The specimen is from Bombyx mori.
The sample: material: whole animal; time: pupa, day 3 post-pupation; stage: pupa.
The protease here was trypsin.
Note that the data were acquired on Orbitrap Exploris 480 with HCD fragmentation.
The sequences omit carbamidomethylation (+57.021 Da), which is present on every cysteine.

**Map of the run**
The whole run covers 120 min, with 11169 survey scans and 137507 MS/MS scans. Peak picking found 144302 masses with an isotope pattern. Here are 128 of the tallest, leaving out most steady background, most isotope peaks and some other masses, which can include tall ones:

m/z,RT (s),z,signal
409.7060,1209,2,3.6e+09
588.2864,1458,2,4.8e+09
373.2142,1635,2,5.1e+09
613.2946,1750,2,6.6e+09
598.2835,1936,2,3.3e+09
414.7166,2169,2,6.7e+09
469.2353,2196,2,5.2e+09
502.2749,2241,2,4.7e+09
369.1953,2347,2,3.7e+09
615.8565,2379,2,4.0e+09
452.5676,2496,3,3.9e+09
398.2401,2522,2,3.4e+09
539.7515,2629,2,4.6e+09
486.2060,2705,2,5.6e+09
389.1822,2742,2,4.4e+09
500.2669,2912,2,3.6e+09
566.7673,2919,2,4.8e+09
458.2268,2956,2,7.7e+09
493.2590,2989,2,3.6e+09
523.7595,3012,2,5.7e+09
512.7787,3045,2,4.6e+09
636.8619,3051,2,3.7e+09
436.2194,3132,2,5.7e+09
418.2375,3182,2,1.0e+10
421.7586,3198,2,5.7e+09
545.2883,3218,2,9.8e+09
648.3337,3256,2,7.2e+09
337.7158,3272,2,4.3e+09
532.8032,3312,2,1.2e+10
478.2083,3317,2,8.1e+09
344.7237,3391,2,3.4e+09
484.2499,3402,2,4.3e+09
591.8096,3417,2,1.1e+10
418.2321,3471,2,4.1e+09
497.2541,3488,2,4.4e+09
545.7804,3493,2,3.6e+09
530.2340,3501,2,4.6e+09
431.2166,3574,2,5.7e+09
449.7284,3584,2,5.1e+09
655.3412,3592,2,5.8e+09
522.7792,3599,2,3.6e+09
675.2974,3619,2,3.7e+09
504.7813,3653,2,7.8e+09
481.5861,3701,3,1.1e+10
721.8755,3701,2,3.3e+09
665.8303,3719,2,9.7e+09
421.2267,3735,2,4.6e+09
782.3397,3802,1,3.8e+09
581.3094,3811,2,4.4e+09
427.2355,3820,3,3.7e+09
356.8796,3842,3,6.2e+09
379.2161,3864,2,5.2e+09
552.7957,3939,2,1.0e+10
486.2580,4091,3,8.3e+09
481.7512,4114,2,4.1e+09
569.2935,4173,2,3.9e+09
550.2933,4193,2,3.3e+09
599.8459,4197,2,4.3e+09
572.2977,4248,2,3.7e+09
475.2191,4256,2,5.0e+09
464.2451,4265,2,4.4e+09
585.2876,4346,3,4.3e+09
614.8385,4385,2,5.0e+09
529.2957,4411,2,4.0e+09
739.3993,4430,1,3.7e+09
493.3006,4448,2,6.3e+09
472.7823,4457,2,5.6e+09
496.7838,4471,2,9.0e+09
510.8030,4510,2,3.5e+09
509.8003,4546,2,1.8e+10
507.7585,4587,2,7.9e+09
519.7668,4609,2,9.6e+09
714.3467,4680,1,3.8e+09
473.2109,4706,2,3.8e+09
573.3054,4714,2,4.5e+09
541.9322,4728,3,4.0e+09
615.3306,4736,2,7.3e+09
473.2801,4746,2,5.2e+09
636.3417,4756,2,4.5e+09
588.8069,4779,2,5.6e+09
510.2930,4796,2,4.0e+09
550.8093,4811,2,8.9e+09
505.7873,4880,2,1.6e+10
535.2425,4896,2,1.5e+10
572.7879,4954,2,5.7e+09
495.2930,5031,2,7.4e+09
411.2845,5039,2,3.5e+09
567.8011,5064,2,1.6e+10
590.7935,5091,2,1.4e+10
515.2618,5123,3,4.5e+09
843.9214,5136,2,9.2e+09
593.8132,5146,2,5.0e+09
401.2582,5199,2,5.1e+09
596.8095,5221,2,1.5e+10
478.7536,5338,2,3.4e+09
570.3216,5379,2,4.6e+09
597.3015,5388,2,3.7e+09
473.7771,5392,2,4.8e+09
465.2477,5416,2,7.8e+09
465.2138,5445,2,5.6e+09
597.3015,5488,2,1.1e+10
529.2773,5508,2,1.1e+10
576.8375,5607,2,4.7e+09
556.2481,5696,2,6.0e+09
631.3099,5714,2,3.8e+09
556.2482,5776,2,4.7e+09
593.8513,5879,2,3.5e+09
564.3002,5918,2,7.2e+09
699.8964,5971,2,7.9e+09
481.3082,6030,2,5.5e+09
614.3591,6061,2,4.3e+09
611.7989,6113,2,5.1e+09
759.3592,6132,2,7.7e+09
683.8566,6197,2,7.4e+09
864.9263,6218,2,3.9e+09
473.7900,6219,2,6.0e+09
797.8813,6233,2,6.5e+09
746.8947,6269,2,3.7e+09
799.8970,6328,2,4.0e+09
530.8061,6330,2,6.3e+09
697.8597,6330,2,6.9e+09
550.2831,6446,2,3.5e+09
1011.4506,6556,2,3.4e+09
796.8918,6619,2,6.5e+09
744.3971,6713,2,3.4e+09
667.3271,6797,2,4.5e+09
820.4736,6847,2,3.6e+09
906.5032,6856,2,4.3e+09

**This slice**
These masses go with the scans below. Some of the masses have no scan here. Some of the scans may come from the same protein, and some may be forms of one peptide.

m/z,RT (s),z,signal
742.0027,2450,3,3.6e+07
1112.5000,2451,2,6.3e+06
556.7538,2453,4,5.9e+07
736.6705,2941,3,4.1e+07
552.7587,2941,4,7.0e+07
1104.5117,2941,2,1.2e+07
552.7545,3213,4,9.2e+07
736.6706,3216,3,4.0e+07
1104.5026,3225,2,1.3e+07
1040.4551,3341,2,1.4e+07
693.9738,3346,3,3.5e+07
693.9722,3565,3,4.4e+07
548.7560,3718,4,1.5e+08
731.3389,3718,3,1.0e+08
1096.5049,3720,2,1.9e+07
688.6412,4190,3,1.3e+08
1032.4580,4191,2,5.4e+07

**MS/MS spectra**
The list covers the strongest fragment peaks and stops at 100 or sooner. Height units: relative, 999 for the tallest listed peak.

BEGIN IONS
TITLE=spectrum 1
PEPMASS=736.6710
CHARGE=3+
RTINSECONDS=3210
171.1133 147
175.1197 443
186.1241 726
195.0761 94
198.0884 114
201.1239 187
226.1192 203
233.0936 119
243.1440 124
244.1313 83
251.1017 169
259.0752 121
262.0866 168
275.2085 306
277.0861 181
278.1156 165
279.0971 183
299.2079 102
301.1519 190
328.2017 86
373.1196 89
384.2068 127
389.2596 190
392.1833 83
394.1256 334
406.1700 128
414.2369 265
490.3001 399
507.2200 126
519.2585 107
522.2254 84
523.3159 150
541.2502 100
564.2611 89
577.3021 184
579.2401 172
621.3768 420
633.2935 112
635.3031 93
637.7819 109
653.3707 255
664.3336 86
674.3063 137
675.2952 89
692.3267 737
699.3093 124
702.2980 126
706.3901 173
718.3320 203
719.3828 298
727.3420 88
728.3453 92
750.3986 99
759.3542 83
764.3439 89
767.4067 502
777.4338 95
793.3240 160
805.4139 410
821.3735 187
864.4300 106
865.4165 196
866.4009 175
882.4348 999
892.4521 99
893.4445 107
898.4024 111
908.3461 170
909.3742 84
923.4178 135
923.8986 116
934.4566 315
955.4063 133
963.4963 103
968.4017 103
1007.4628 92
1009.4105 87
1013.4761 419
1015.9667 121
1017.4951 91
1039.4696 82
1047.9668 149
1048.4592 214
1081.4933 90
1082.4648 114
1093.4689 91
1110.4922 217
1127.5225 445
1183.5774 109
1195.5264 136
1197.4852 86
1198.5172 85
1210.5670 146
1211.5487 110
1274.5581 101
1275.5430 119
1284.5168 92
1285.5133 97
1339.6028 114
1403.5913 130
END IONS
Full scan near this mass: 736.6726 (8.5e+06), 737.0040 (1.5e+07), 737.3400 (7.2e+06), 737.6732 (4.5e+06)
Candidate peptides: {"IGKDYDIEM[Oxidation]NMDNYTNKK": 0.99}
Protein: Sex-specific storage-protein 2 (SP2, P20613)
Interpreted peaks:
b2	171.1133
internal GK	186.1241
internal NK	243.1440
internal KD	244.1313
internal DY-CO	251.1017
internal EM[Oxidation]-H2O	259.0752
internal M[Oxidation]N	262.0866
y2	275.2085
internal EM[Oxidation]	277.0861
internal NY	278.1156
internal DY	279.0971
b3	299.2079
internal GKD	301.1519
y6++	384.2068
internal YDI	392.1833
internal DYD	394.1256
b4	414.2369
y4	490.3001
internal KDYD	522.2254
b9++	541.2502
y9++	564.2611
b5	577.3021
y10++	637.7819
y5	653.3707
a6	664.3336
b6-NH3	675.2952
b6	692.3267
y11++	702.2980
y6	767.4067
b7	805.4139
y7-H2O	864.4300
y7-NH3	865.4165
y7	882.4348
b8	934.4566
y15++	955.4063
y8	1013.4761
y17-CH4SO++	1015.9667
b9-CH4SO	1017.4951
y17++	1047.9668
y17++ 13C	1048.4592
b9	1081.4933
y9-NH3	1110.4922
y9	1127.5225
b10	1195.5264
y10	1274.5581
y11-CH4SO	1339.6028
y11	1403.5913

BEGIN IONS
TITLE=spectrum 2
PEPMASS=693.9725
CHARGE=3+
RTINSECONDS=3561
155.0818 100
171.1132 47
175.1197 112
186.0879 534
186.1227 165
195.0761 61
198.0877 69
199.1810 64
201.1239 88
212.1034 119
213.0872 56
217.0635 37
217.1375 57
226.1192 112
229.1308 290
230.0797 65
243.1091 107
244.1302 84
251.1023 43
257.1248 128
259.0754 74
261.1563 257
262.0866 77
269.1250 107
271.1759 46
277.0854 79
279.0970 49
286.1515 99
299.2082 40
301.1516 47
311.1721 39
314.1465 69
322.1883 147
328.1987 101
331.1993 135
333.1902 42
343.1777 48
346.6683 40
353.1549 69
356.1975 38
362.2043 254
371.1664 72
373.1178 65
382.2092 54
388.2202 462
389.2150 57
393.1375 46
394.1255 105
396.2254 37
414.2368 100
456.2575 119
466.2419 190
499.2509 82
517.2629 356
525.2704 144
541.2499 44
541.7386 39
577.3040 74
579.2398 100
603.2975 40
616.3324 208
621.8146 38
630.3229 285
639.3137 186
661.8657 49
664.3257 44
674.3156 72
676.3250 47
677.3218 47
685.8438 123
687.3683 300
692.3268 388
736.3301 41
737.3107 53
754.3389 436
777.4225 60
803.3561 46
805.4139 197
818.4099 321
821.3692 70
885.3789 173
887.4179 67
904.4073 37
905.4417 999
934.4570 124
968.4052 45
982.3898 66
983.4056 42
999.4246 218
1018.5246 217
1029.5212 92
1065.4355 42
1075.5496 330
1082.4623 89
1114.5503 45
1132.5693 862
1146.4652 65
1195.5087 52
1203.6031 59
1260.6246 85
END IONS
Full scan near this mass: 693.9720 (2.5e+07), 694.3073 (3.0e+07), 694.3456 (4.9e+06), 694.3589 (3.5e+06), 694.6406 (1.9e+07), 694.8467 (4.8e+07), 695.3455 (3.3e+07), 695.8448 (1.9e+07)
Compared with scan 1, the neutral mass is about 128.10 Da lighter. Shared peaks include scan 1's b2, b3, b4, b5, b6, b7, b8 and b9++. Shifted by that mass: that scan's y4 to 362.2043 (y3 here), y5 to 525.2704 (y4 here), y6 to 639.3137 (y5 here), y7 to 754.3389 (y6 here), y8 to 885.3789 (y7 here).
Candidate peptides: {"IGKDYDIEM[Oxidation]NMDNYTNK": 0.99}
Protein: Sex-specific storage-protein 2 (SP2, P20613)
Interpreted peaks:
b2	171.1132
y2-NH3	244.1302
y2	261.1563
b3	299.2082
internal GKD	301.1516
b6++	346.6683
y3	362.2043
internal DYD	394.1255
b4-H2O	396.2254
b4	414.2368
y4	525.2704
b9++	541.2499
b5	577.3040
y5	639.3137
b6-H2O	674.3156
b6	692.3268
y6-H2O	736.3301
y6-NH3	737.3107
y6	754.3389
a7	777.4225
b7	805.4139
y7	885.3789
b8	934.4570
y8-NH3	982.3898
y8	999.4246
y9-CH4SO	1082.4623
y9	1146.4652
Likely interfering peptide: GAGAGGLSMAVEGPSK (2+), giving b3 186.0879, b4 257.1248, b5 314.1465, y3 331.1993, b6 371.1664, y4 388.2202, y5 517.2629, y6 616.3324, y7 687.3683, y8 818.4099, y9 905.4417, y10 1018.5246, y11 1075.5496, y12 1132.5693, y13 1203.6031, y14 1260.6246

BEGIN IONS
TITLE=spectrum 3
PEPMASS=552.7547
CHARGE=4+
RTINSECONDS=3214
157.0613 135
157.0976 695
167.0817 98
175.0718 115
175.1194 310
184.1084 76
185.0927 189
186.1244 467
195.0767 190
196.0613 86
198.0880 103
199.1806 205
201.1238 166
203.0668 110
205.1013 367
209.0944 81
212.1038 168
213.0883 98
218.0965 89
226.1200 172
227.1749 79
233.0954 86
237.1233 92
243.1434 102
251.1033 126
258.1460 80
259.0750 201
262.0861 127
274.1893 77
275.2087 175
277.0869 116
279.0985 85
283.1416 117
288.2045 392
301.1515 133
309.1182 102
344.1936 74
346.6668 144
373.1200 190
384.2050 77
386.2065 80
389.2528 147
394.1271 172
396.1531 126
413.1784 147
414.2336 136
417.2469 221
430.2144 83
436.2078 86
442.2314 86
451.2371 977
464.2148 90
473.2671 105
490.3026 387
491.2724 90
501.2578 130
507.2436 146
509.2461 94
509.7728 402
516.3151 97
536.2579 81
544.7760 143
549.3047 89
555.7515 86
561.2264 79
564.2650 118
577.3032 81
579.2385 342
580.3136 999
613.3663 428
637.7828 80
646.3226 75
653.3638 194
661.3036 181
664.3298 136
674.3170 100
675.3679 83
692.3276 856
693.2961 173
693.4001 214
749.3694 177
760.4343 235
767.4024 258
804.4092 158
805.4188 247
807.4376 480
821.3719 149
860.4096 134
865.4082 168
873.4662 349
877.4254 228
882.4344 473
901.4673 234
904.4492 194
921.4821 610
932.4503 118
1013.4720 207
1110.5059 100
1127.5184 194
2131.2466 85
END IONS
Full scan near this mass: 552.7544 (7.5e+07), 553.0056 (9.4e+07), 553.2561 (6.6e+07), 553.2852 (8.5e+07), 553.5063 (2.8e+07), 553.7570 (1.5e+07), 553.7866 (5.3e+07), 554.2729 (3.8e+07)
Same neutral mass as scan 1, at another charge and at about the same time. The peaks in common include that scan's y5, y6, y6++, y7, y8, y9, y9++ and y10++.
Candidate peptides: {"IGKDYDIEM[Oxidation]NMDNYTNKK": 0.99}
Protein: Sex-specific storage-protein 2 (SP2, P20613)
Interpreted peaks:
y2	275.2087
internal GKD	301.1515
internal TNK	344.1936
b6++	346.6668
y6++	384.2050
y3	389.2528
internal DYD	394.1271
b4	414.2336
internal GKDY	464.2148
y4-NH3	473.2671
y4	490.3026
y8++	507.2436
a5	549.3047
y9-NH3++	555.7515
y9++	564.2650
b5	577.3032
y10++	637.7828
y5	653.3638
a6	664.3298
b6-H2O	674.3170
b6	692.3276
y11-H2O++	693.2961
y6	767.4024
b7	805.4188
y7-NH3	865.4082
y7	882.4344
y8	1013.4720
y9-NH3	1110.5059
y9	1127.5184

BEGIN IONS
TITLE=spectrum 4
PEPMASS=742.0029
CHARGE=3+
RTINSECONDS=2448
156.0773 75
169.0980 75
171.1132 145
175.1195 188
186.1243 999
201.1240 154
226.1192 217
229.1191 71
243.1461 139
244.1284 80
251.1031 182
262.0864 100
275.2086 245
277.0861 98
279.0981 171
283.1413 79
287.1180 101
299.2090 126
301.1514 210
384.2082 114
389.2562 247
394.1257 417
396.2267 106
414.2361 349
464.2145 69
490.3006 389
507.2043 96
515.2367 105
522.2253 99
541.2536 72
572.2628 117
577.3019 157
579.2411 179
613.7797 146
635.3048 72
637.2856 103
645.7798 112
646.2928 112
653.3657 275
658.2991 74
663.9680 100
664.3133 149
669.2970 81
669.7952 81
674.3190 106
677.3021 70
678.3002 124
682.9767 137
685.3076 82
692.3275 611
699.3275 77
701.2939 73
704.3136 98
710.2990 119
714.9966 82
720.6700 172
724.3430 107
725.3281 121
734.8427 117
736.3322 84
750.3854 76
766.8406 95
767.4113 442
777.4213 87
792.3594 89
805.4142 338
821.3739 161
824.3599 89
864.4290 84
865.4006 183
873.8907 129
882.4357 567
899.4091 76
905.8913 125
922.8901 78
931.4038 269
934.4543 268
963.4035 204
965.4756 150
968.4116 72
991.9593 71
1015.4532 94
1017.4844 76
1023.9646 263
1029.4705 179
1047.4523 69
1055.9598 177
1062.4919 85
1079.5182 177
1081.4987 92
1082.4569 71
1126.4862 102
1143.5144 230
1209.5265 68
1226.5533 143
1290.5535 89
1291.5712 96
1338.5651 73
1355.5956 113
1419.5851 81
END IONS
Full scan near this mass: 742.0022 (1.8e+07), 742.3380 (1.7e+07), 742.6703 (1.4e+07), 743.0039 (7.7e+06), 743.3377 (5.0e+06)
Against scan 1, the neutral mass is about 16.00 Da heavier. Recurring here: scan 1's b9, b9++, y2, y4, y5, y6, y6++ and y7. Shifted by that mass, divided by the ion's charge: that scan's y8 to 1029.4705, y9 to 1143.5144, y9++ to 572.2628, y10 to 1290.5535, y10++ to 645.7798.
Candidate peptides: {"IGKDYDIEM[Oxidation]NM[Oxidation]DNYTNKK": 0.99}
Protein: Sex-specific storage-protein 2 (SP2, P20613)
Interpreted peaks:
b2	171.1132
internal GK	186.1243
internal DI-CO	201.1240
internal DI	229.1191
internal NK	243.1461
internal KD	244.1284
internal DY-CO	251.1031
internal M[Oxidation]N	262.0864
y2	275.2086
internal EM[Oxidation]	277.0861
internal DY	279.0981
b3	299.2090
internal GKD	301.1514
y6++	384.2082
y3	389.2562
internal DYD	394.1257
b4-H2O	396.2267
b4	414.2361
internal GKDY	464.2145
y4	490.3006
y8++	515.2367
internal KDYD	522.2253
b9++	541.2536
y9++	572.2628
b5	577.3019
y10-CH4SO++	613.7797
y10++	645.7798
y5	653.3657
b6-H2O	674.3190
y11-CH4SO++	678.3002
y16+++	685.3076
b6	692.3275
y11-H2O++	701.2939
y17+++	704.3136
y11++	710.2990
p-CH4SO+++	720.6700
y12-CH4SO++	734.8427
p-NH3+++	736.3322
y6-NH3	750.3854
y12++	766.8406
y6	767.4113
a7	777.4213
y13-CH4SO++	792.3594
b7	805.4142
y13++	824.3599
y7-H2O	864.4290
y7-NH3	865.4006
y14-CH4SO++	873.8907
y7	882.4357
y14++	905.8913
y15-CH4SO++	931.4038
b8	934.4543
y15++	963.4035
y8-CH4SO	965.4756
y17-CH4SO++	1023.9646
y8	1029.4705
y17-NH3++	1047.4523
y17++	1055.9598
y9-CH4SO	1079.5182
b9	1081.4987
y9-NH3	1126.4862
y9	1143.5144
y10-CH4SO	1226.5533
y10	1290.5535
y11-CH4SO	1355.5956
y11	1419.5851

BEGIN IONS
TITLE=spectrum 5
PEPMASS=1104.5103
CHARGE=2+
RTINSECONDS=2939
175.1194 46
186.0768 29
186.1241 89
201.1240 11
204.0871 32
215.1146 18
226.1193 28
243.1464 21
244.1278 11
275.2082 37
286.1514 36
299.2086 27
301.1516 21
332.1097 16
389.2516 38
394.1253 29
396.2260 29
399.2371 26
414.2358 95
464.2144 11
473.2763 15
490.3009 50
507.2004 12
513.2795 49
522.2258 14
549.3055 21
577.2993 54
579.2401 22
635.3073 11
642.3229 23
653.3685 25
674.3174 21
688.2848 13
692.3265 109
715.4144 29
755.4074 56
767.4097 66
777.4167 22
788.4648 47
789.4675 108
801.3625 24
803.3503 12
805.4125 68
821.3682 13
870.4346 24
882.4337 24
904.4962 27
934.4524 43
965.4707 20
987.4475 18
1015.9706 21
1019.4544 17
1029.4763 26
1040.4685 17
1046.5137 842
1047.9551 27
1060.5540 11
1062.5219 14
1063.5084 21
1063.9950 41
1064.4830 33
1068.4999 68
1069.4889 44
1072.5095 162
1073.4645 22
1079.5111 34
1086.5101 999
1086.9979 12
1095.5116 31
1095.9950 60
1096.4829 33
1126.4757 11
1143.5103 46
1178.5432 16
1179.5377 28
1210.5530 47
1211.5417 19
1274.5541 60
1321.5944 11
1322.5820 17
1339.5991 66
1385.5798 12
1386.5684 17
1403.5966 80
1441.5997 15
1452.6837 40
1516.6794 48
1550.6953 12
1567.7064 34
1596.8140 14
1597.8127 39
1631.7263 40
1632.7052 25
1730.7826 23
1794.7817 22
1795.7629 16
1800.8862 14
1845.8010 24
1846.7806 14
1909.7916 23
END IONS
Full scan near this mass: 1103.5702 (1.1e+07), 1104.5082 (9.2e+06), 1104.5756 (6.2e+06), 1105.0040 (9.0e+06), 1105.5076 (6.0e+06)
Same neutral mass as scan 1, in a different charge state, but 5 min earlier. A modification may sit on another residue here, which would move the fragments between the two sites. Recurring here: scan 1's y2, y4, y5, y6, y7, y10, y11 and y17++.
Candidate peptides: {"IGKDYDIEMNM[Oxidation]DNYTNKK": 0.90}
Protein: Sex-specific storage-protein 2 (SP2, P20613)
Interpreted peaks:
y2	275.2082
b3	299.2086
internal GKD	301.1516
y3	389.2516
internal DYD	394.1253
b4-H2O	396.2260
b4	414.2358
internal GKDY	464.2144
y4-NH3	473.2763
y4	490.3009
a5	549.3055
b5	577.2993
y5	653.3685
b6-H2O	674.3174
b6	692.3265
y6	767.4097
a7	777.4167
b7	805.4125
y7	882.4337
b8	934.4524
y8-CH4SO	965.4707
y16-CH4SO++	987.4475
y16++	1019.4544
y8	1029.4763
y17++	1047.9551
p-CH4SO++	1072.5095
y9-CH4SO	1079.5111
p-NH3++	1095.9950
y9-NH3	1126.4757
y9	1143.5103
b10	1179.5377
y10-CH4SO	1210.5530
y10	1274.5541
y11-CH4SO	1339.5991
y11-H2O	1385.5798
y11-NH3	1386.5684
y11	1403.5966
b12	1441.5997
y12-CH4SO	1452.6837
y12	1516.6794
y13-CH4SO	1567.7064
y14-CH4SO	1730.7826
y14	1794.7817
y15-CH4SO	1845.8010
y15	1909.7916

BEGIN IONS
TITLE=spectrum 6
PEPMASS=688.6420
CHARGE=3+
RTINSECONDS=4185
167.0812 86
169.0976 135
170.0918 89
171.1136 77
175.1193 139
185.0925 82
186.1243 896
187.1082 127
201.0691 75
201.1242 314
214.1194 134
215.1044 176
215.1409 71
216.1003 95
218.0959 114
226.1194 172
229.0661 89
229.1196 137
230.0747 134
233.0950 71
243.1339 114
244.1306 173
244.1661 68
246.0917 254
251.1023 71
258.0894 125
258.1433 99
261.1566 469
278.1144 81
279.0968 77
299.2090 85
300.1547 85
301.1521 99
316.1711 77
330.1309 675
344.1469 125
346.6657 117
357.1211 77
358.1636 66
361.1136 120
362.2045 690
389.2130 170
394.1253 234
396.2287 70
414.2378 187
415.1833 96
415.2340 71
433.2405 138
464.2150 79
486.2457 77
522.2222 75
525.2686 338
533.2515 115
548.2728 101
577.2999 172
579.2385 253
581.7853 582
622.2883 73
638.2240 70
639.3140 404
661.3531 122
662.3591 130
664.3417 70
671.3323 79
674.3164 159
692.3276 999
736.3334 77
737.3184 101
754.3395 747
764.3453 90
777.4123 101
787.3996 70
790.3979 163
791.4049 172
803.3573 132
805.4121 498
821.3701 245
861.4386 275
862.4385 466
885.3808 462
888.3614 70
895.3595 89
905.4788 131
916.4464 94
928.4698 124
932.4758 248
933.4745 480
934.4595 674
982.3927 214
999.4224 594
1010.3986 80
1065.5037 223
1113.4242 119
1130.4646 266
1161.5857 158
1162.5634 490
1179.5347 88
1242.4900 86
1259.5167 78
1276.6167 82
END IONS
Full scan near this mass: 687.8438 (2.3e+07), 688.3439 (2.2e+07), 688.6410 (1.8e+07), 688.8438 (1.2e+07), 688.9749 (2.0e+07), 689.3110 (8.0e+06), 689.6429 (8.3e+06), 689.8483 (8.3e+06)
Against scan 2, the neutral mass is about 15.99 Da lighter. Recurring here: that scan's b8, y2, y3, y4, y5, y6, y7 and y8. Shifted by that mass, divided by the ion's charge: that scan's b9++ to 533.2515, y9 to 1130.4646.
Candidate peptides: {"IGKDYDIEMNMDNYTNK": 0.99}
Protein: Sex-specific storage-protein 2 (SP2, P20613)
Interpreted peaks:
b2	171.1136
internal GK	186.1243
internal DI-CO	201.1242
internal IE-CO	215.1409
internal TN	216.1003
internal MN-CO	218.0959
internal DI	229.1196
internal IE	243.1339
y2-NH3	244.1306
internal MN	246.0917
internal DY-CO	251.1023
y2	261.1566
internal NY	278.1144
internal DY	279.0968
b3	299.2090
internal GKD	301.1521
b6++	346.6657
internal DIE	358.1636
y3	362.2045
internal DYD	394.1253
b4-H2O	396.2287
b4	414.2378
internal GKDY	464.2150
internal KDYD	522.2222
y4	525.2686
b9++	533.2515
b5	577.2999
y5-NH3	622.2883
y5	639.3140
b6-H2O	674.3164
b6	692.3276
y6-H2O	736.3334
y6-NH3	737.3184
y6	754.3395
a7	777.4123
b7-H2O	787.3996
b7	805.4121
y7	885.3808
b8-H2O	916.4464
b8	934.4595
y8-NH3	982.3927
y8	999.4224
b9	1065.5037
y9	1130.4646
b10	1179.5347
y10-NH3	1242.4900
y10	1259.5167
Likely interfering peptide: VDDLAAELDASQK (2+), giving b2 215.1044, b3 330.1309, y4 433.2405, y5 548.2728, y6 661.3531, y7 790.3979, y8 861.4386, y9 932.4758

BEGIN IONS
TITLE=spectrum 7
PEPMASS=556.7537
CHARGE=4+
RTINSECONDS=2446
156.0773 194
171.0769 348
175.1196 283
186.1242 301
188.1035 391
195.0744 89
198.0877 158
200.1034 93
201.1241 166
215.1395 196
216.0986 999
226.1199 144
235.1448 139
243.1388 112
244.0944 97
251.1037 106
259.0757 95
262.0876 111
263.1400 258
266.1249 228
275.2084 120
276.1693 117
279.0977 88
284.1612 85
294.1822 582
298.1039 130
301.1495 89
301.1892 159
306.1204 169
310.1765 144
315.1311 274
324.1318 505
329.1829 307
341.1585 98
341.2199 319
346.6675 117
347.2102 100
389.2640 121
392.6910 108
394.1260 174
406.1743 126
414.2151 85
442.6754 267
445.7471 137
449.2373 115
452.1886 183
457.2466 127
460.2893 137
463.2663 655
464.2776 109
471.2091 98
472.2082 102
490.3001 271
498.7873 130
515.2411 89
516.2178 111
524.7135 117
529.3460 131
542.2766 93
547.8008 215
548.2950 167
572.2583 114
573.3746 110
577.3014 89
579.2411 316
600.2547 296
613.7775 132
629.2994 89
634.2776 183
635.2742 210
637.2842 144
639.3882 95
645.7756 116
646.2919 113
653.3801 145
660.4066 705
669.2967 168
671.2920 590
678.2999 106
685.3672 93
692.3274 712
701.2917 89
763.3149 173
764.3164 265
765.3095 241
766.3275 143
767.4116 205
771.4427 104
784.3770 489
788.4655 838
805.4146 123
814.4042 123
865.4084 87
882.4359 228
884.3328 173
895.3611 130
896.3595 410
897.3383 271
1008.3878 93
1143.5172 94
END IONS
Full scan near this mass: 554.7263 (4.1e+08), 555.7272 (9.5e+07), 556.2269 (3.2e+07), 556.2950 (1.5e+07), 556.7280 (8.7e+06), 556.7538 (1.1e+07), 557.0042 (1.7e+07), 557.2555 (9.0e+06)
The same neutral mass as scan 4, at another charge and at about the same time. Recurring here: that scan's y2, y4, y6, y7, y8++, y9, y9++ and y10++.
Candidate peptides: {"IGKDYDIEM[Oxidation]NM[Oxidation]DNYTNKK": 0.90}
Protein: Sex-specific storage-protein 2 (SP2, P20613)
Interpreted peaks:
y2	275.2084
b6++	346.6675
y4	490.3001
y8++	515.2411
y9++	572.2583
b5	577.3014
y10-CH4SO++	613.7775
y10++	645.7756
b6	692.3274
y11-H2O++	701.2917
y6	767.4116
b7	805.4146
y7-NH3	865.4084
y7	882.4359
y9	1143.5172
Likely interfering peptide: DAHQSLLATR (2+), giving y1 175.1196, y2 276.1693, b3 324.1318, b4 452.1886, y4 460.2893, y5 573.3746, y6 660.4066, y7 788.4655

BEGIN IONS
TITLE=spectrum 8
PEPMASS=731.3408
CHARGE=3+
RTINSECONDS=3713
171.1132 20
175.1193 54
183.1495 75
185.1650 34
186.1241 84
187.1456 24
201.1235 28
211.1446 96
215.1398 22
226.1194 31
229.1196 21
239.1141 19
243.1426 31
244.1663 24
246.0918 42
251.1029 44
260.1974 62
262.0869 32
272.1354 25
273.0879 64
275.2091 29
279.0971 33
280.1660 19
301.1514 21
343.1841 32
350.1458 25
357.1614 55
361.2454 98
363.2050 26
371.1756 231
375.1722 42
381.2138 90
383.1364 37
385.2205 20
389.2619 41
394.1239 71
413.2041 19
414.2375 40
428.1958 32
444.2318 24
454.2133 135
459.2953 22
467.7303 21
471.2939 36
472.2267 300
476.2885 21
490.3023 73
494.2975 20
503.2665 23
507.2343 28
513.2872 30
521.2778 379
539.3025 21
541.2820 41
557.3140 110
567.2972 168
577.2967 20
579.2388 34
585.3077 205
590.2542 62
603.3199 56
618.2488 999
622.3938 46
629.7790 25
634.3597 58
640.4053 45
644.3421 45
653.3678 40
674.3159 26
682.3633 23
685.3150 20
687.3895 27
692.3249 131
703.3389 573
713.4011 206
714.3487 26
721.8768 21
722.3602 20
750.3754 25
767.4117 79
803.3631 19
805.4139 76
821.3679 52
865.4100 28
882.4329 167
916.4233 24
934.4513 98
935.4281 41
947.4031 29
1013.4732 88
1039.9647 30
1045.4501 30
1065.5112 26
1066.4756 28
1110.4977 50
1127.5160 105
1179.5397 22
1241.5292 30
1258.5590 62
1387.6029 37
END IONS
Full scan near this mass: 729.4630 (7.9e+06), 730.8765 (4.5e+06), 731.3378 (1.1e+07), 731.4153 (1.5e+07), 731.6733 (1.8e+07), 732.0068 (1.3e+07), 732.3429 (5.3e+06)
Against scan 3, the neutral mass is about 15.99 Da lighter. Shared peaks include that scan's y2, y4, y5, y6, y7, y8, y8++ and y9. Moved by the same mass, divided by the ion's charge: that scan's y10++ to 629.7790.
Candidate peptides: {"IGKDYDIEMNMDNYTNKK": 0.99}
Protein: Sex-specific storage-protein 2 (SP2, P20613)
Interpreted peaks:
b2	171.1132
y2	275.2091
internal GKD	301.1514
internal DYD	394.1239
b4	414.2375
b8++	467.7303
y4	490.3023
y8++	507.2343
b5	577.2967
y10++	629.7790
y5	653.3678
b6-H2O	674.3159
b6	692.3249
y6-NH3	750.3754
y6	767.4117
b7	805.4139
y7-NH3	865.4100
y7	882.4329
b8	934.4513
y15++	947.4031
y8	1013.4732
y17++	1039.9647
b9	1065.5112
y9-NH3	1110.4977
y9	1127.5160
b10	1179.5397
y10-NH3	1241.5292
y10	1258.5590
y11	1387.6029

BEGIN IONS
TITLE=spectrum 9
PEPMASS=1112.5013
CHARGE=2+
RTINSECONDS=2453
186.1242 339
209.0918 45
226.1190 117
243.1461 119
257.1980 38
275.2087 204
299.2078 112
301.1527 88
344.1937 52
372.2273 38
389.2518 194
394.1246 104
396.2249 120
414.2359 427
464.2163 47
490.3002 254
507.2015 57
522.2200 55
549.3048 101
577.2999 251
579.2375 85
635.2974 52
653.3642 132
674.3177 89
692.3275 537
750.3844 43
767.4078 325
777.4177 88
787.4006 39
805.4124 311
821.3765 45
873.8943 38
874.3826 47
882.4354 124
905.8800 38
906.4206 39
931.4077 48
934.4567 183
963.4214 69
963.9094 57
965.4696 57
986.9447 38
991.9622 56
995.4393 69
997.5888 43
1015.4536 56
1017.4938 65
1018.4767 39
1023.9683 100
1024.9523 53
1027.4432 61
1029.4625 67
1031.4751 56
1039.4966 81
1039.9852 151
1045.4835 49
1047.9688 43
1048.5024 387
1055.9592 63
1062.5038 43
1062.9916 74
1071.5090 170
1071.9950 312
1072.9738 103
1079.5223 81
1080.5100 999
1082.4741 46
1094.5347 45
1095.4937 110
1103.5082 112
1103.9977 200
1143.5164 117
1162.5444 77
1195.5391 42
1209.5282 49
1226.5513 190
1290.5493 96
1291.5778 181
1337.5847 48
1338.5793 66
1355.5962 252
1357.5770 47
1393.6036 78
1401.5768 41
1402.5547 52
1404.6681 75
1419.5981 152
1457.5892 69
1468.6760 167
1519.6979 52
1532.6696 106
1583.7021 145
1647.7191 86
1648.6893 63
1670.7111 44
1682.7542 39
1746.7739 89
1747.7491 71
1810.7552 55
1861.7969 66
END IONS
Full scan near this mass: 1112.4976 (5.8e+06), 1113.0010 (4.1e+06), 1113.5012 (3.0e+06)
The same neutral mass as scan 4, at another charge and at about the same time. Recurring here: scan 4's y6, y7, y8, y9, y10, y11, y14++ and y17++.
Candidate peptides: {"IGKDYDIEM[Oxidation]NM[Oxidation]DNYTNKK": 0.99}
Protein: Sex-specific storage-protein 2 (SP2, P20613)
Interpreted peaks:
internal GK	186.1242
internal NK	243.1461
y2-H2O	257.1980
y2	275.2087
b3	299.2078
internal GKD	301.1527
internal TNK	344.1937
y3-NH3	372.2273
y3	389.2518
internal DYD	394.1246
b4-H2O	396.2249
b4	414.2359
internal GKDY	464.2163
y4	490.3002
internal KDYD	522.2200
a5	549.3048
b5	577.2999
y5	653.3642
b6-H2O	674.3177
b6	692.3275
y6-NH3	750.3844
y6	767.4078
a7	777.4177
b7-H2O	787.4006
b7	805.4124
y14-CH4SO++	873.8943
y7	882.4354
y14++	905.8800
b8	934.4567
y8-CH4SO	965.4696
b9-CH4SO	1017.4938
y16++	1027.4432
y8	1029.4625
y17++	1055.9592
y9-CH4SO	1079.5223
p-CH4SO++	1080.5100
p-H2O++	1103.5082
p-NH3++	1103.9977
y9	1143.5164
b10	1195.5391
y10-CH4SO	1226.5513
y10	1290.5493
y11-CH4SO	1355.5962
b12-CH4SO	1393.6036
y11-H2O	1401.5768
y11-NH3	1402.5547
y11	1419.5981
b12	1457.5892
y12-CH4SO	1468.6760
y12	1532.6696
y13-CH4SO	1583.7021
y13	1647.7191
b14-CH4SO	1670.7111
y14-CH4SO	1746.7739
y14	1810.7552
y15-CH4SO	1861.7969

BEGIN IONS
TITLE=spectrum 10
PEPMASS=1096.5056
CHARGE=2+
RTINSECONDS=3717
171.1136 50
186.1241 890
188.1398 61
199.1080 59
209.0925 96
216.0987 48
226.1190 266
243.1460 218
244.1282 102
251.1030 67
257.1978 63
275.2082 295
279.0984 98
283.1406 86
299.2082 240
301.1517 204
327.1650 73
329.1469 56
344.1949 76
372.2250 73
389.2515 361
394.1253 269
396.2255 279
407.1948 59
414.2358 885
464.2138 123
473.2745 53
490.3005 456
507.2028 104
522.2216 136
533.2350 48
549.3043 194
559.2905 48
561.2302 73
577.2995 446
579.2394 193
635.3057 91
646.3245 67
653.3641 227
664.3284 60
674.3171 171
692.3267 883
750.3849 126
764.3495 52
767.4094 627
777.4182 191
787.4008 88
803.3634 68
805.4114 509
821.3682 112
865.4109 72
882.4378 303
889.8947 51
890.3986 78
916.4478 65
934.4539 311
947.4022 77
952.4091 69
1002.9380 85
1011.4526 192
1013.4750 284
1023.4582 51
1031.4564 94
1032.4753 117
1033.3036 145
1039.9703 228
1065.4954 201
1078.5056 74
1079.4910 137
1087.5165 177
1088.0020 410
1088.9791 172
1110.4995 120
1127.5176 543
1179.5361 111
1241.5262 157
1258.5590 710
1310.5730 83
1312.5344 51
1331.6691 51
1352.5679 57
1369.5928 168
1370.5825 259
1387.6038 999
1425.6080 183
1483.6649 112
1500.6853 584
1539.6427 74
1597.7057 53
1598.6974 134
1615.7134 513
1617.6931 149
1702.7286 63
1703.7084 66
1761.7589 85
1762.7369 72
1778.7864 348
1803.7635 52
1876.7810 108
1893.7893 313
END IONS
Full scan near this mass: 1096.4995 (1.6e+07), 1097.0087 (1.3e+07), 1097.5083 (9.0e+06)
Same neutral mass as scan 8, in a different charge state and at about the same time. Recurring here: that scan's y6, y7, y8, y9, y10, y11, y15++ and y17++.
Candidate peptides: {"IGKDYDIEMNMDNYTNKK": 0.99}
Protein: Sex-specific storage-protein 2 (SP2, P20613)
Interpreted peaks:
b2	171.1136
internal GK	186.1241
internal TN	216.0987
internal NK	243.1460
internal KD	244.1282
internal DY-CO	251.1030
y2-H2O	257.1978
y2	275.2082
internal DY	279.0984
b3	299.2082
internal GKD	301.1517
internal TNK	344.1949
y3-NH3	372.2250
y3	389.2515
internal DYD	394.1253
b4-H2O	396.2255
internal KDY	407.1948
b4	414.2358
internal GKDY	464.2138
y4-NH3	473.2745
y4	490.3005
internal KDYD	522.2216
a5	549.3043
b5-H2O	559.2905
b5	577.2995
y5	653.3641
a6	664.3284
b6-H2O	674.3171
b6	692.3267
y6-NH3	750.3849
y6	767.4094
a7	777.4182
b7-H2O	787.4008
b7	805.4114
y7-NH3	865.4109
y7	882.4378
y14++	889.8947
y14++ 13C	890.3986
b8-H2O	916.4478
b8	934.4539
y15++	947.4022
y16-NH3++	1002.9380
y16++	1011.4526
y8	1013.4750
b17++	1023.4582
y17-NH3++	1031.4564
y17++	1039.9703
b9	1065.4954
p-NH3++	1088.0020
y9-NH3	1110.4995
y9	1127.5176
b10	1179.5361
y10-NH3	1241.5262
y10	1258.5590
b11	1310.5730
y11-H2O	1369.5928
y11-NH3	1370.5825
y11	1387.6038
b12	1425.6080
y12-NH3	1483.6649
y12	1500.6853
b13	1539.6427
y13-H2O	1597.7057
y13-NH3	1598.6974
y13	1615.7134
y14-NH3	1761.7589
y14	1778.7864
b15	1803.7635
y15-NH3	1876.7810
y15	1893.7893

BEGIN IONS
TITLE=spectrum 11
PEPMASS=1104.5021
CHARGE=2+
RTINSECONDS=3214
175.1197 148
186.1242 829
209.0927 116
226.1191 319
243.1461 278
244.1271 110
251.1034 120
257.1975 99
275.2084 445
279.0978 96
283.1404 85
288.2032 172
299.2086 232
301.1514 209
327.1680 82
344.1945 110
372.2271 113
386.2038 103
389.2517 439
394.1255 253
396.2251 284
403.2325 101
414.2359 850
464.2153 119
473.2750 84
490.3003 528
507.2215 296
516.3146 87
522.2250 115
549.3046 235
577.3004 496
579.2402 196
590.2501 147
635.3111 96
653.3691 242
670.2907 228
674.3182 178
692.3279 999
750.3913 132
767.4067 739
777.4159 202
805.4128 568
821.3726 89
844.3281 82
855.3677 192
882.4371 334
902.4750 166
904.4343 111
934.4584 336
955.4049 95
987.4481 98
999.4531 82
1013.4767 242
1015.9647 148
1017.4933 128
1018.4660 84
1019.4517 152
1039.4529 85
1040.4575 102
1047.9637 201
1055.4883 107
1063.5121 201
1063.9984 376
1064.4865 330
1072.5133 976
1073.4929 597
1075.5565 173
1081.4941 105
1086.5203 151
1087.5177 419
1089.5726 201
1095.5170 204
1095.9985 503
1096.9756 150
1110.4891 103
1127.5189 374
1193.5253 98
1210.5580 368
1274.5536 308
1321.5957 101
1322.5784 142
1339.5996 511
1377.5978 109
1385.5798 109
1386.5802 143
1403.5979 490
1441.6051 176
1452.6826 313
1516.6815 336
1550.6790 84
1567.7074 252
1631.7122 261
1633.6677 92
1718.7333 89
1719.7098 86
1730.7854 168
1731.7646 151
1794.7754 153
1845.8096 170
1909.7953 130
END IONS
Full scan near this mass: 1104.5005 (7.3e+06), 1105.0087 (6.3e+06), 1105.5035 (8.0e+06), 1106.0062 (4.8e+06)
Same neutral mass as scan 3, in a different charge state and at about the same time. The peaks in common include that scan's y2, y3, y4, y5, y6, y7, y8 and y9.
Candidate peptides: {"IGKDYDIEM[Oxidation]NMDNYTNKK": 0.99}
Protein: Sex-specific storage-protein 2 (SP2, P20613)
Interpreted peaks:
internal GK	186.1242
internal NK	243.1461
internal DY-CO	251.1034
y2-H2O	257.1975
y2	275.2084
internal DY	279.0978
b3	299.2086
internal GKD	301.1514
internal TNK	344.1945
y3-NH3	372.2271
y3	389.2517
internal DYD	394.1255
b4-H2O	396.2251
b4	414.2359
internal GKDY	464.2153
y4-NH3	473.2750
y4	490.3003
internal KDYD	522.2250
a5	549.3046
b5	577.3004
y5	653.3691
b6-H2O	674.3182
b6	692.3279
y6	767.4067
a7	777.4159
b7	805.4128
y7	882.4371
b8	934.4584
y15++	955.4049
y16-CH4SO++	987.4481
y8	1013.4767
y17-CH4SO++	1015.9647
b9-CH4SO	1017.4933
y16++	1019.4517
y17-NH3++	1039.4529
y17++	1047.9637
p-CH4SO++	1072.5133
b9	1081.4941
p-NH3++	1095.9985
y9-NH3	1110.4891
y9	1127.5189
y10-CH4SO	1210.5580
y10	1274.5536
y11-CH4SO	1339.5996
b12-CH4SO	1377.5978
y11-H2O	1385.5798
y11-NH3	1386.5802
y11	1403.5979
b12	1441.6051
y12-CH4SO	1452.6826
y12	1516.6815
y13-CH4SO	1567.7074
y13	1631.7122
y14-CH4SO	1730.7854
y14	1794.7754
y15-CH4SO	1845.8096
y15	1909.7953

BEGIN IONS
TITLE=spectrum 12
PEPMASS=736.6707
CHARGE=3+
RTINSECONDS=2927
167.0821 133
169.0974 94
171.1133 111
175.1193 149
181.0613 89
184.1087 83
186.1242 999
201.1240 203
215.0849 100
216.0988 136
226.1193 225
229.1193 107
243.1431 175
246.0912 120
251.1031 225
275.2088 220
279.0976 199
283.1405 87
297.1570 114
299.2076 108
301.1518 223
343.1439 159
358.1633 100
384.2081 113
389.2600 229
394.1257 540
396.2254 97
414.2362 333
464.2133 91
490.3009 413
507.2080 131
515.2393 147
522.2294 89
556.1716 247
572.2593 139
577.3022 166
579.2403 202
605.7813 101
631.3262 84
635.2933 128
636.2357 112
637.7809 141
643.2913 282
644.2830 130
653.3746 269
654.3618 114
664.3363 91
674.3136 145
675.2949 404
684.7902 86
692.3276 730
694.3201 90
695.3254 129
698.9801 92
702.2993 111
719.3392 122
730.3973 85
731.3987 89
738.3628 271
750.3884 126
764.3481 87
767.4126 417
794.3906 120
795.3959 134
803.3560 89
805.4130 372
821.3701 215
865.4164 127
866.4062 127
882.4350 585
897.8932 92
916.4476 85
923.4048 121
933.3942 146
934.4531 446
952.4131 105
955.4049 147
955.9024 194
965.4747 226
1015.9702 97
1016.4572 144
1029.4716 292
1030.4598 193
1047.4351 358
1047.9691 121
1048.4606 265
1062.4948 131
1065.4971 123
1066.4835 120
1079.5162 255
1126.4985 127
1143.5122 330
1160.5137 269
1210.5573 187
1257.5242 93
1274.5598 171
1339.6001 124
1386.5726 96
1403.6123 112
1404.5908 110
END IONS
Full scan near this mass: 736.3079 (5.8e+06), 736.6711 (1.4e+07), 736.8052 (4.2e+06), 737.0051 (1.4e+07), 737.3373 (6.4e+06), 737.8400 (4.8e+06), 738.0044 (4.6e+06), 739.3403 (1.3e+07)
The same neutral mass as scan 3, in a different charge state, but 5 min earlier. A modification may sit on another residue here, which would move the fragments between the two sites. The peaks in common include that scan's b6, b7, y2, y4, y6, y6++, y7 and y10++.
Candidate peptides: {"IGKDYDIEMNM[Oxidation]DNYTNKK": 0.99}
Protein: Sex-specific storage-protein 2 (SP2, P20613)
Interpreted peaks:
b2	171.1133
internal GK	186.1242
internal DI-CO	201.1240
internal TN	216.0988
internal DI	229.1193
internal MN	246.0912
internal DY-CO	251.1031
y2	275.2088
internal DY	279.0976
b3	299.2076
internal GKD	301.1518
internal DIE	358.1633
y6++	384.2081
internal DYD	394.1257
b4-H2O	396.2254
b4	414.2362
internal GKDY	464.2133
y4	490.3009
internal DYDI	507.2080
y8++	515.2393
y9++	572.2593
b5	577.3022
y10-CH4SO++	605.7813
y10++	637.7809
a6	664.3363
b6-H2O	674.3136
b6-NH3	675.2949
b6	692.3276
y17+++	698.9801
y11++	702.2993
y6-NH3	750.3884
y6	767.4126
b7	805.4130
y7-NH3	865.4164
y7	882.4350
y14++	897.8932
b8-H2O	916.4476
y15-CH4SO++	923.4048
b8	934.4531
y15++	955.4049
y15++ 13C	955.9024
y8-CH4SO	965.4747
y17-CH4SO++	1015.9702
y8	1029.4716
y17++	1047.9691
b9-NH3	1048.4606
b9	1065.4971
y9-CH4SO	1079.5162
y9-NH3	1126.4985
y9	1143.5122
y10-CH4SO	1210.5573
y10-NH3	1257.5242
y10	1274.5598
y11-CH4SO	1339.6001
y11-NH3	1386.5726

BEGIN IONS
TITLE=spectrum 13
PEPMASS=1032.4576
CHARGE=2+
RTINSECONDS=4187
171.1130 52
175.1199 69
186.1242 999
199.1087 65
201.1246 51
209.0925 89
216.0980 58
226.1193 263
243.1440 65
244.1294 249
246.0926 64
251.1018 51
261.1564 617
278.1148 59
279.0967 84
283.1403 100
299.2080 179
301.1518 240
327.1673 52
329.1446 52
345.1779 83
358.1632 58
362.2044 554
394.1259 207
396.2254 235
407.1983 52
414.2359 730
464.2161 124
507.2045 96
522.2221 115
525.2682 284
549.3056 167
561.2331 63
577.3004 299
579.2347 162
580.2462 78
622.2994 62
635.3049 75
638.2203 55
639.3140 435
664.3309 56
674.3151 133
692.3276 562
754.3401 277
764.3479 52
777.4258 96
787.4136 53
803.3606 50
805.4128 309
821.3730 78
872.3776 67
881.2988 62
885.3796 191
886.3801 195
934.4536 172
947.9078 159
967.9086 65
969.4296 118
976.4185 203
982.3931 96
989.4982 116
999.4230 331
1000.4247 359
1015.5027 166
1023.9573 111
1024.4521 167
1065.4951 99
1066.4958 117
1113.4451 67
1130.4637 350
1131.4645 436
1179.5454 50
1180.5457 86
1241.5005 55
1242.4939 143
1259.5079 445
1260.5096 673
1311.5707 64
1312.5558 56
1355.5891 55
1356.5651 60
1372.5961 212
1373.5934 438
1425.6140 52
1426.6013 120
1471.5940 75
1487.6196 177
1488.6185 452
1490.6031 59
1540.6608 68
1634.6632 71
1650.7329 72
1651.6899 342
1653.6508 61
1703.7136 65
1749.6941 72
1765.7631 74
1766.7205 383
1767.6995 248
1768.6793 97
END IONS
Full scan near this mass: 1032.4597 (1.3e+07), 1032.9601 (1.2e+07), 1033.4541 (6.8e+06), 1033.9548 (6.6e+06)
The same neutral mass as scan 6, in a different charge state and at about the same time. Shared peaks include scan 6's y3, y4, y5, y6, y7, y8, y9 and y10.
Candidate peptides: {"IGKDYDIEMNMDNYTNK": 0.99}
Protein: Sex-specific storage-protein 2 (SP2, P20613)
Interpreted peaks:
b2	171.1130
internal GK	186.1242
internal TN	216.0980
y2-H2O	243.1440
y2-NH3	244.1294
internal MN	246.0926
internal DY-CO	251.1018
y2	261.1564
internal NY	278.1148
internal DY	279.0967
b3	299.2080
internal GKD	301.1518
y3-NH3	345.1779
internal DIE	358.1632
y3	362.2044
internal DYD	394.1259
b4-H2O	396.2254
b4	414.2359
internal GKDY	464.2161
internal KDYD	522.2221
y4	525.2682
a5	549.3056
b5	577.3004
y5	639.3140
a6	664.3309
b6-H2O	674.3151
b6	692.3276
y6	754.3401
b7	805.4128
y7	885.3796
y7 13C	886.3801
b8	934.4536
y8-NH3	982.3931
y8	999.4230
y8 13C	1000.4247
b9	1065.4951
b9 13C	1066.4958
y9-NH3	1113.4451
y9	1130.4637
y9 13C	1131.4645
b10	1179.5454
y10-H2O	1241.5005
y10	1259.5079
y10 13C	1260.5096
y11	1372.5961
b12	1425.6140
y12	1487.6196

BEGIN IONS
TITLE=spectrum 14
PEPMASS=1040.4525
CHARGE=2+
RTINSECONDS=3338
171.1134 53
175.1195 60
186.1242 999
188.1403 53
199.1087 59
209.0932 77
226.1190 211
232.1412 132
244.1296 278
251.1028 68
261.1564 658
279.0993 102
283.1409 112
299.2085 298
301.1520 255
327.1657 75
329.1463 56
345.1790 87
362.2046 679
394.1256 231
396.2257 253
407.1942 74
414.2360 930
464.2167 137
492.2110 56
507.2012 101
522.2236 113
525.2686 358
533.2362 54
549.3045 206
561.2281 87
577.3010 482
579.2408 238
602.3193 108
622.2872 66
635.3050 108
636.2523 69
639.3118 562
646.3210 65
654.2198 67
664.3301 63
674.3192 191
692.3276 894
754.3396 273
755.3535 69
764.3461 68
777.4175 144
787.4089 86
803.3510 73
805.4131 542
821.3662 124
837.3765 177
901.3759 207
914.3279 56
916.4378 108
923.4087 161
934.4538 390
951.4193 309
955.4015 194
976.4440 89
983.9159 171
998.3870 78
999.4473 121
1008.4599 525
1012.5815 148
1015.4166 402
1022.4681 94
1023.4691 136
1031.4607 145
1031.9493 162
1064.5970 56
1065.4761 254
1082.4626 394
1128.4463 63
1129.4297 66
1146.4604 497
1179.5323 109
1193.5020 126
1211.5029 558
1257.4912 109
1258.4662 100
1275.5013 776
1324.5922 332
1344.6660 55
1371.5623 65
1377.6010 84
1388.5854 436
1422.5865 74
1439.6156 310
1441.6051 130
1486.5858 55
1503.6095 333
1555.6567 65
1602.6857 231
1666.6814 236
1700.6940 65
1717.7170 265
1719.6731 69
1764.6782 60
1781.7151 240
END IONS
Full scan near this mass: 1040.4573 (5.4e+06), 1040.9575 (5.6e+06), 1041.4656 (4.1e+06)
The same neutral mass as scan 2, at another charge, but 4 min earlier. A modification may sit on another residue here, which would move the fragments between the two sites. Shared peaks include scan 2's b7, b8, y2, y3, y4, y5, y6 and y9.
Candidate peptides: {"IGKDYDIEMNM[Oxidation]DNYTNK": 0.99}
Protein: Sex-specific storage-protein 2 (SP2, P20613)
Interpreted peaks:
b2	171.1134
internal GK	186.1242
y2-NH3	244.1296
internal DY-CO	251.1028
y2	261.1564
internal DY	279.0993
b3	299.2085
internal GKD	301.1520
y3-NH3	345.1790
y3	362.2046
internal DYD	394.1256
b4-H2O	396.2257
internal KDY	407.1942
b4	414.2360
internal GKDY	464.2167
internal KDYD	522.2236
y4	525.2686
a5	549.3045
b5	577.3010
y5-NH3	622.2872
y5	639.3118
a6	664.3301
b6-H2O	674.3192
b6	692.3276
y6	754.3396
a7	777.4175
b7-H2O	787.4089
b7	805.4131
y7-CH4SO	837.3765
y7	901.3759
b8-H2O	916.4378
y15-CH4SO++	923.4087
b8	934.4538
y8-CH4SO	951.4193
y15++	955.4015
y16++	983.9159
y8-NH3	998.3870
p-CH4SO++	1008.4599
y8	1015.4166
p-H2O++	1031.4607
p-NH3++	1031.9493
y9-CH4SO	1082.4626
y9-H2O	1128.4463
y9-NH3	1129.4297
y9	1146.4604
b10	1179.5323
y10-CH4SO	1211.5029
y10-H2O	1257.4912
y10-NH3	1258.4662
y10	1275.5013
y11-CH4SO	1324.5922
y11-NH3	1371.5623
b12-CH4SO	1377.6010
y11	1388.5854
y12-CH4SO	1439.6156
b12	1441.6051
y12-NH3	1486.5858
y12	1503.6095
b13	1555.6567
y13-CH4SO	1602.6857
y13	1666.6814
b14-H2O	1700.6940
y14-CH4SO	1717.7170
y14-NH3	1764.6782
y14	1781.7151

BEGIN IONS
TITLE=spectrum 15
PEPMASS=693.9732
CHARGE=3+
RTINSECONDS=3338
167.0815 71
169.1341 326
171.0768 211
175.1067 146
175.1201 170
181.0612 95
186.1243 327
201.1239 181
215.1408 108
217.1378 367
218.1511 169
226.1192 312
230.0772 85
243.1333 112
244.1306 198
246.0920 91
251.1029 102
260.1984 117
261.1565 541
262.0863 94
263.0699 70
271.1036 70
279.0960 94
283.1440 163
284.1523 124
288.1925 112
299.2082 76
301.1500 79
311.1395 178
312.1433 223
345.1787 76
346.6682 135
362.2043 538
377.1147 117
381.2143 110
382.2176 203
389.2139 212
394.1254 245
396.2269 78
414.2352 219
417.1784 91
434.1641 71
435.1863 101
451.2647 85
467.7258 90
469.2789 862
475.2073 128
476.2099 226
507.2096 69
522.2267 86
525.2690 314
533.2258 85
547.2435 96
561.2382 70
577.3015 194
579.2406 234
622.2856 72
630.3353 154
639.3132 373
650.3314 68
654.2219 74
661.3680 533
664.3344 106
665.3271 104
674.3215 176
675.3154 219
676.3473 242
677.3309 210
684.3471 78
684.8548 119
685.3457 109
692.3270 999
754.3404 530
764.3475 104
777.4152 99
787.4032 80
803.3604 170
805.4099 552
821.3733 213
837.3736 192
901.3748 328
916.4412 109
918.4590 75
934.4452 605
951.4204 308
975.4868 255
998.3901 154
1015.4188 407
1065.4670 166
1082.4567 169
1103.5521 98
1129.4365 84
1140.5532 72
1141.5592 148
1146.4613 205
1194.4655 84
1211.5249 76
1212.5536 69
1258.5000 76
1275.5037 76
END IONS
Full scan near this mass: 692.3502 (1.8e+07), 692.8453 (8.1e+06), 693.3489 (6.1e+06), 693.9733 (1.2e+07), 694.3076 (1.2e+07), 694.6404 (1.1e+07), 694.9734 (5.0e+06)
Same precursor as scan 2, but 4 min earlier. A modification may sit on another residue here, which would move the fragments between the two sites. Recurring here: that scan's b7, b8, y2, y3, y4, y5, y6 and y9.
Candidate peptides: {"IGKDYDIEMNM[Oxidation]DNYTNK": 0.99}
Protein: Sex-specific storage-protein 2 (SP2, P20613)
Interpreted peaks:
y2-NH3	244.1306
y2	261.1565
b3	299.2082
internal GKD	301.1500
y3-NH3	345.1787
b6++	346.6682
y3	362.2043
internal NM[Oxidation]D	377.1147
internal DYD	394.1254
b4-H2O	396.2269
b4	414.2352
b8++	467.7258
internal DYDI	507.2096
y4	525.2690
b5	577.3015
y5-NH3	622.2856
y5	639.3132
a6	664.3344
b6-H2O	674.3215
b6	692.3270
y6	754.3404
a7	777.4152
b7-H2O	787.4032
b7	805.4099
y7-CH4SO	837.3736
y7	901.3748
b8-H2O	916.4412
b8	934.4452
y8-CH4SO	951.4204
y8-NH3	998.3901
y8	1015.4188
y9-CH4SO	1082.4567
y9-NH3	1129.4365
y9	1146.4613
y10	1275.5037

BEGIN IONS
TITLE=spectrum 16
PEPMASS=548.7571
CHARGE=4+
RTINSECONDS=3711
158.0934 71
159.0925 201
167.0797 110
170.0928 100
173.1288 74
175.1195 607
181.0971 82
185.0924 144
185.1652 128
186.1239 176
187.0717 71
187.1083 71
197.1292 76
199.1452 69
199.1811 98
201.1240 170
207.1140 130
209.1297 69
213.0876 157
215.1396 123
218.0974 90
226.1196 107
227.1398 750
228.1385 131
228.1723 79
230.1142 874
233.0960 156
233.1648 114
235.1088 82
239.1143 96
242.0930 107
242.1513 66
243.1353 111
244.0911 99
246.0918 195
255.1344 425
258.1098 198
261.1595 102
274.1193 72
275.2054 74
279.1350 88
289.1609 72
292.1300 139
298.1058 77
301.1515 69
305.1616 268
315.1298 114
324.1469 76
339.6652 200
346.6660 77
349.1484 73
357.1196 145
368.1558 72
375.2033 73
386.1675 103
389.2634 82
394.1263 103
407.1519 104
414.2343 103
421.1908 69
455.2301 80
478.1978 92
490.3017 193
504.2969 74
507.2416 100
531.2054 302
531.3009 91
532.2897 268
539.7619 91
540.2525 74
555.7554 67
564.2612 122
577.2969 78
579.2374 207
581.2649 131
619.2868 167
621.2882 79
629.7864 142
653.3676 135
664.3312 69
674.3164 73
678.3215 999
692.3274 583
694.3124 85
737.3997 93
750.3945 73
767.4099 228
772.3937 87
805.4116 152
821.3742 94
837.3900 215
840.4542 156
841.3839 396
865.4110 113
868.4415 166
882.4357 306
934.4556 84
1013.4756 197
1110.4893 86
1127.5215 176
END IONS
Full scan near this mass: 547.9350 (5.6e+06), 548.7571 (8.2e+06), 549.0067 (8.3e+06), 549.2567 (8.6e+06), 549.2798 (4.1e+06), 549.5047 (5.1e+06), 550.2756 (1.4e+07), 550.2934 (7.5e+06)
The same neutral mass as scan 8, in a different charge state and at about the same time. The peaks in common include that scan's y4, y5, y6, y7, y8, y8++, y9 and y10++.
Candidate peptides: {"IGKDYDIEMNMDNYTNKK": 0.99}
Protein: Sex-specific storage-protein 2 (SP2, P20613)
Interpreted peaks:
y2	275.2054
internal GKD	301.1515
b6++	346.6660
y6-H2O++	375.2033
internal DYD	394.1263
b4	414.2343
y4	490.3017
y8++	507.2416
y9-NH3++	555.7554
y9++	564.2612
b5	577.2969
b10-H2O++	581.2649
y10++	629.7864
y5	653.3676
a6	664.3312
b6-H2O	674.3164
b6	692.3274
y11++	694.3124
y6	767.4099
b7	805.4116
y7-NH3	865.4110
y7	882.4357
b8	934.4556
y8	1013.4756
y9-NH3	1110.4893
y9	1127.5215

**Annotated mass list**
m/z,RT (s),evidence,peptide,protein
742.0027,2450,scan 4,IGKDYDIEM[Oxidation]NM[Oxidation]DNYTNKK,SP2
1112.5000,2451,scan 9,IGKDYDIEM[Oxidation]NM[Oxidation]DNYTNKK,SP2
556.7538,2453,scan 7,IGKDYDIEM[Oxidation]NM[Oxidation]DNYTNKK,SP2
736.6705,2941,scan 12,IGKDYDIEMNM[Oxidation]DNYTNKK,SP2
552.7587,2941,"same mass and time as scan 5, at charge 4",IGKDYDIEMNM[Oxidation]DNYTNKK,SP2
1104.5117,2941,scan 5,IGKDYDIEMNM[Oxidation]DNYTNKK,SP2
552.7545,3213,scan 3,IGKDYDIEM[Oxidation]NMDNYTNKK,SP2
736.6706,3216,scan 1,IGKDYDIEM[Oxidation]NMDNYTNKK,SP2
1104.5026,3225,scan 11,IGKDYDIEM[Oxidation]NMDNYTNKK,SP2
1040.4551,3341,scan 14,IGKDYDIEMNM[Oxidation]DNYTNK,SP2
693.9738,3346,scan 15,IGKDYDIEMNM[Oxidation]DNYTNK,SP2
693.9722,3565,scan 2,IGKDYDIEM[Oxidation]NMDNYTNK,SP2
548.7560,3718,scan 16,IGKDYDIEMNMDNYTNKK,SP2
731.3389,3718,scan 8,IGKDYDIEMNMDNYTNKK,SP2
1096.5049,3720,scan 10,IGKDYDIEMNMDNYTNKK,SP2
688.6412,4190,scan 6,IGKDYDIEMNMDNYTNK,SP2
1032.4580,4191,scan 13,IGKDYDIEMNMDNYTNK,SP2

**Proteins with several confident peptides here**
- Scans 1, 2, 3, 4, 5, 6, 7, 8, 9, 10, 11, 12, 13, 14, 15 and 16: 2 peptides of Sex-specific storage-protein 2 (SP2, P20613). These scans cover residues 60-77 of its 704 residues.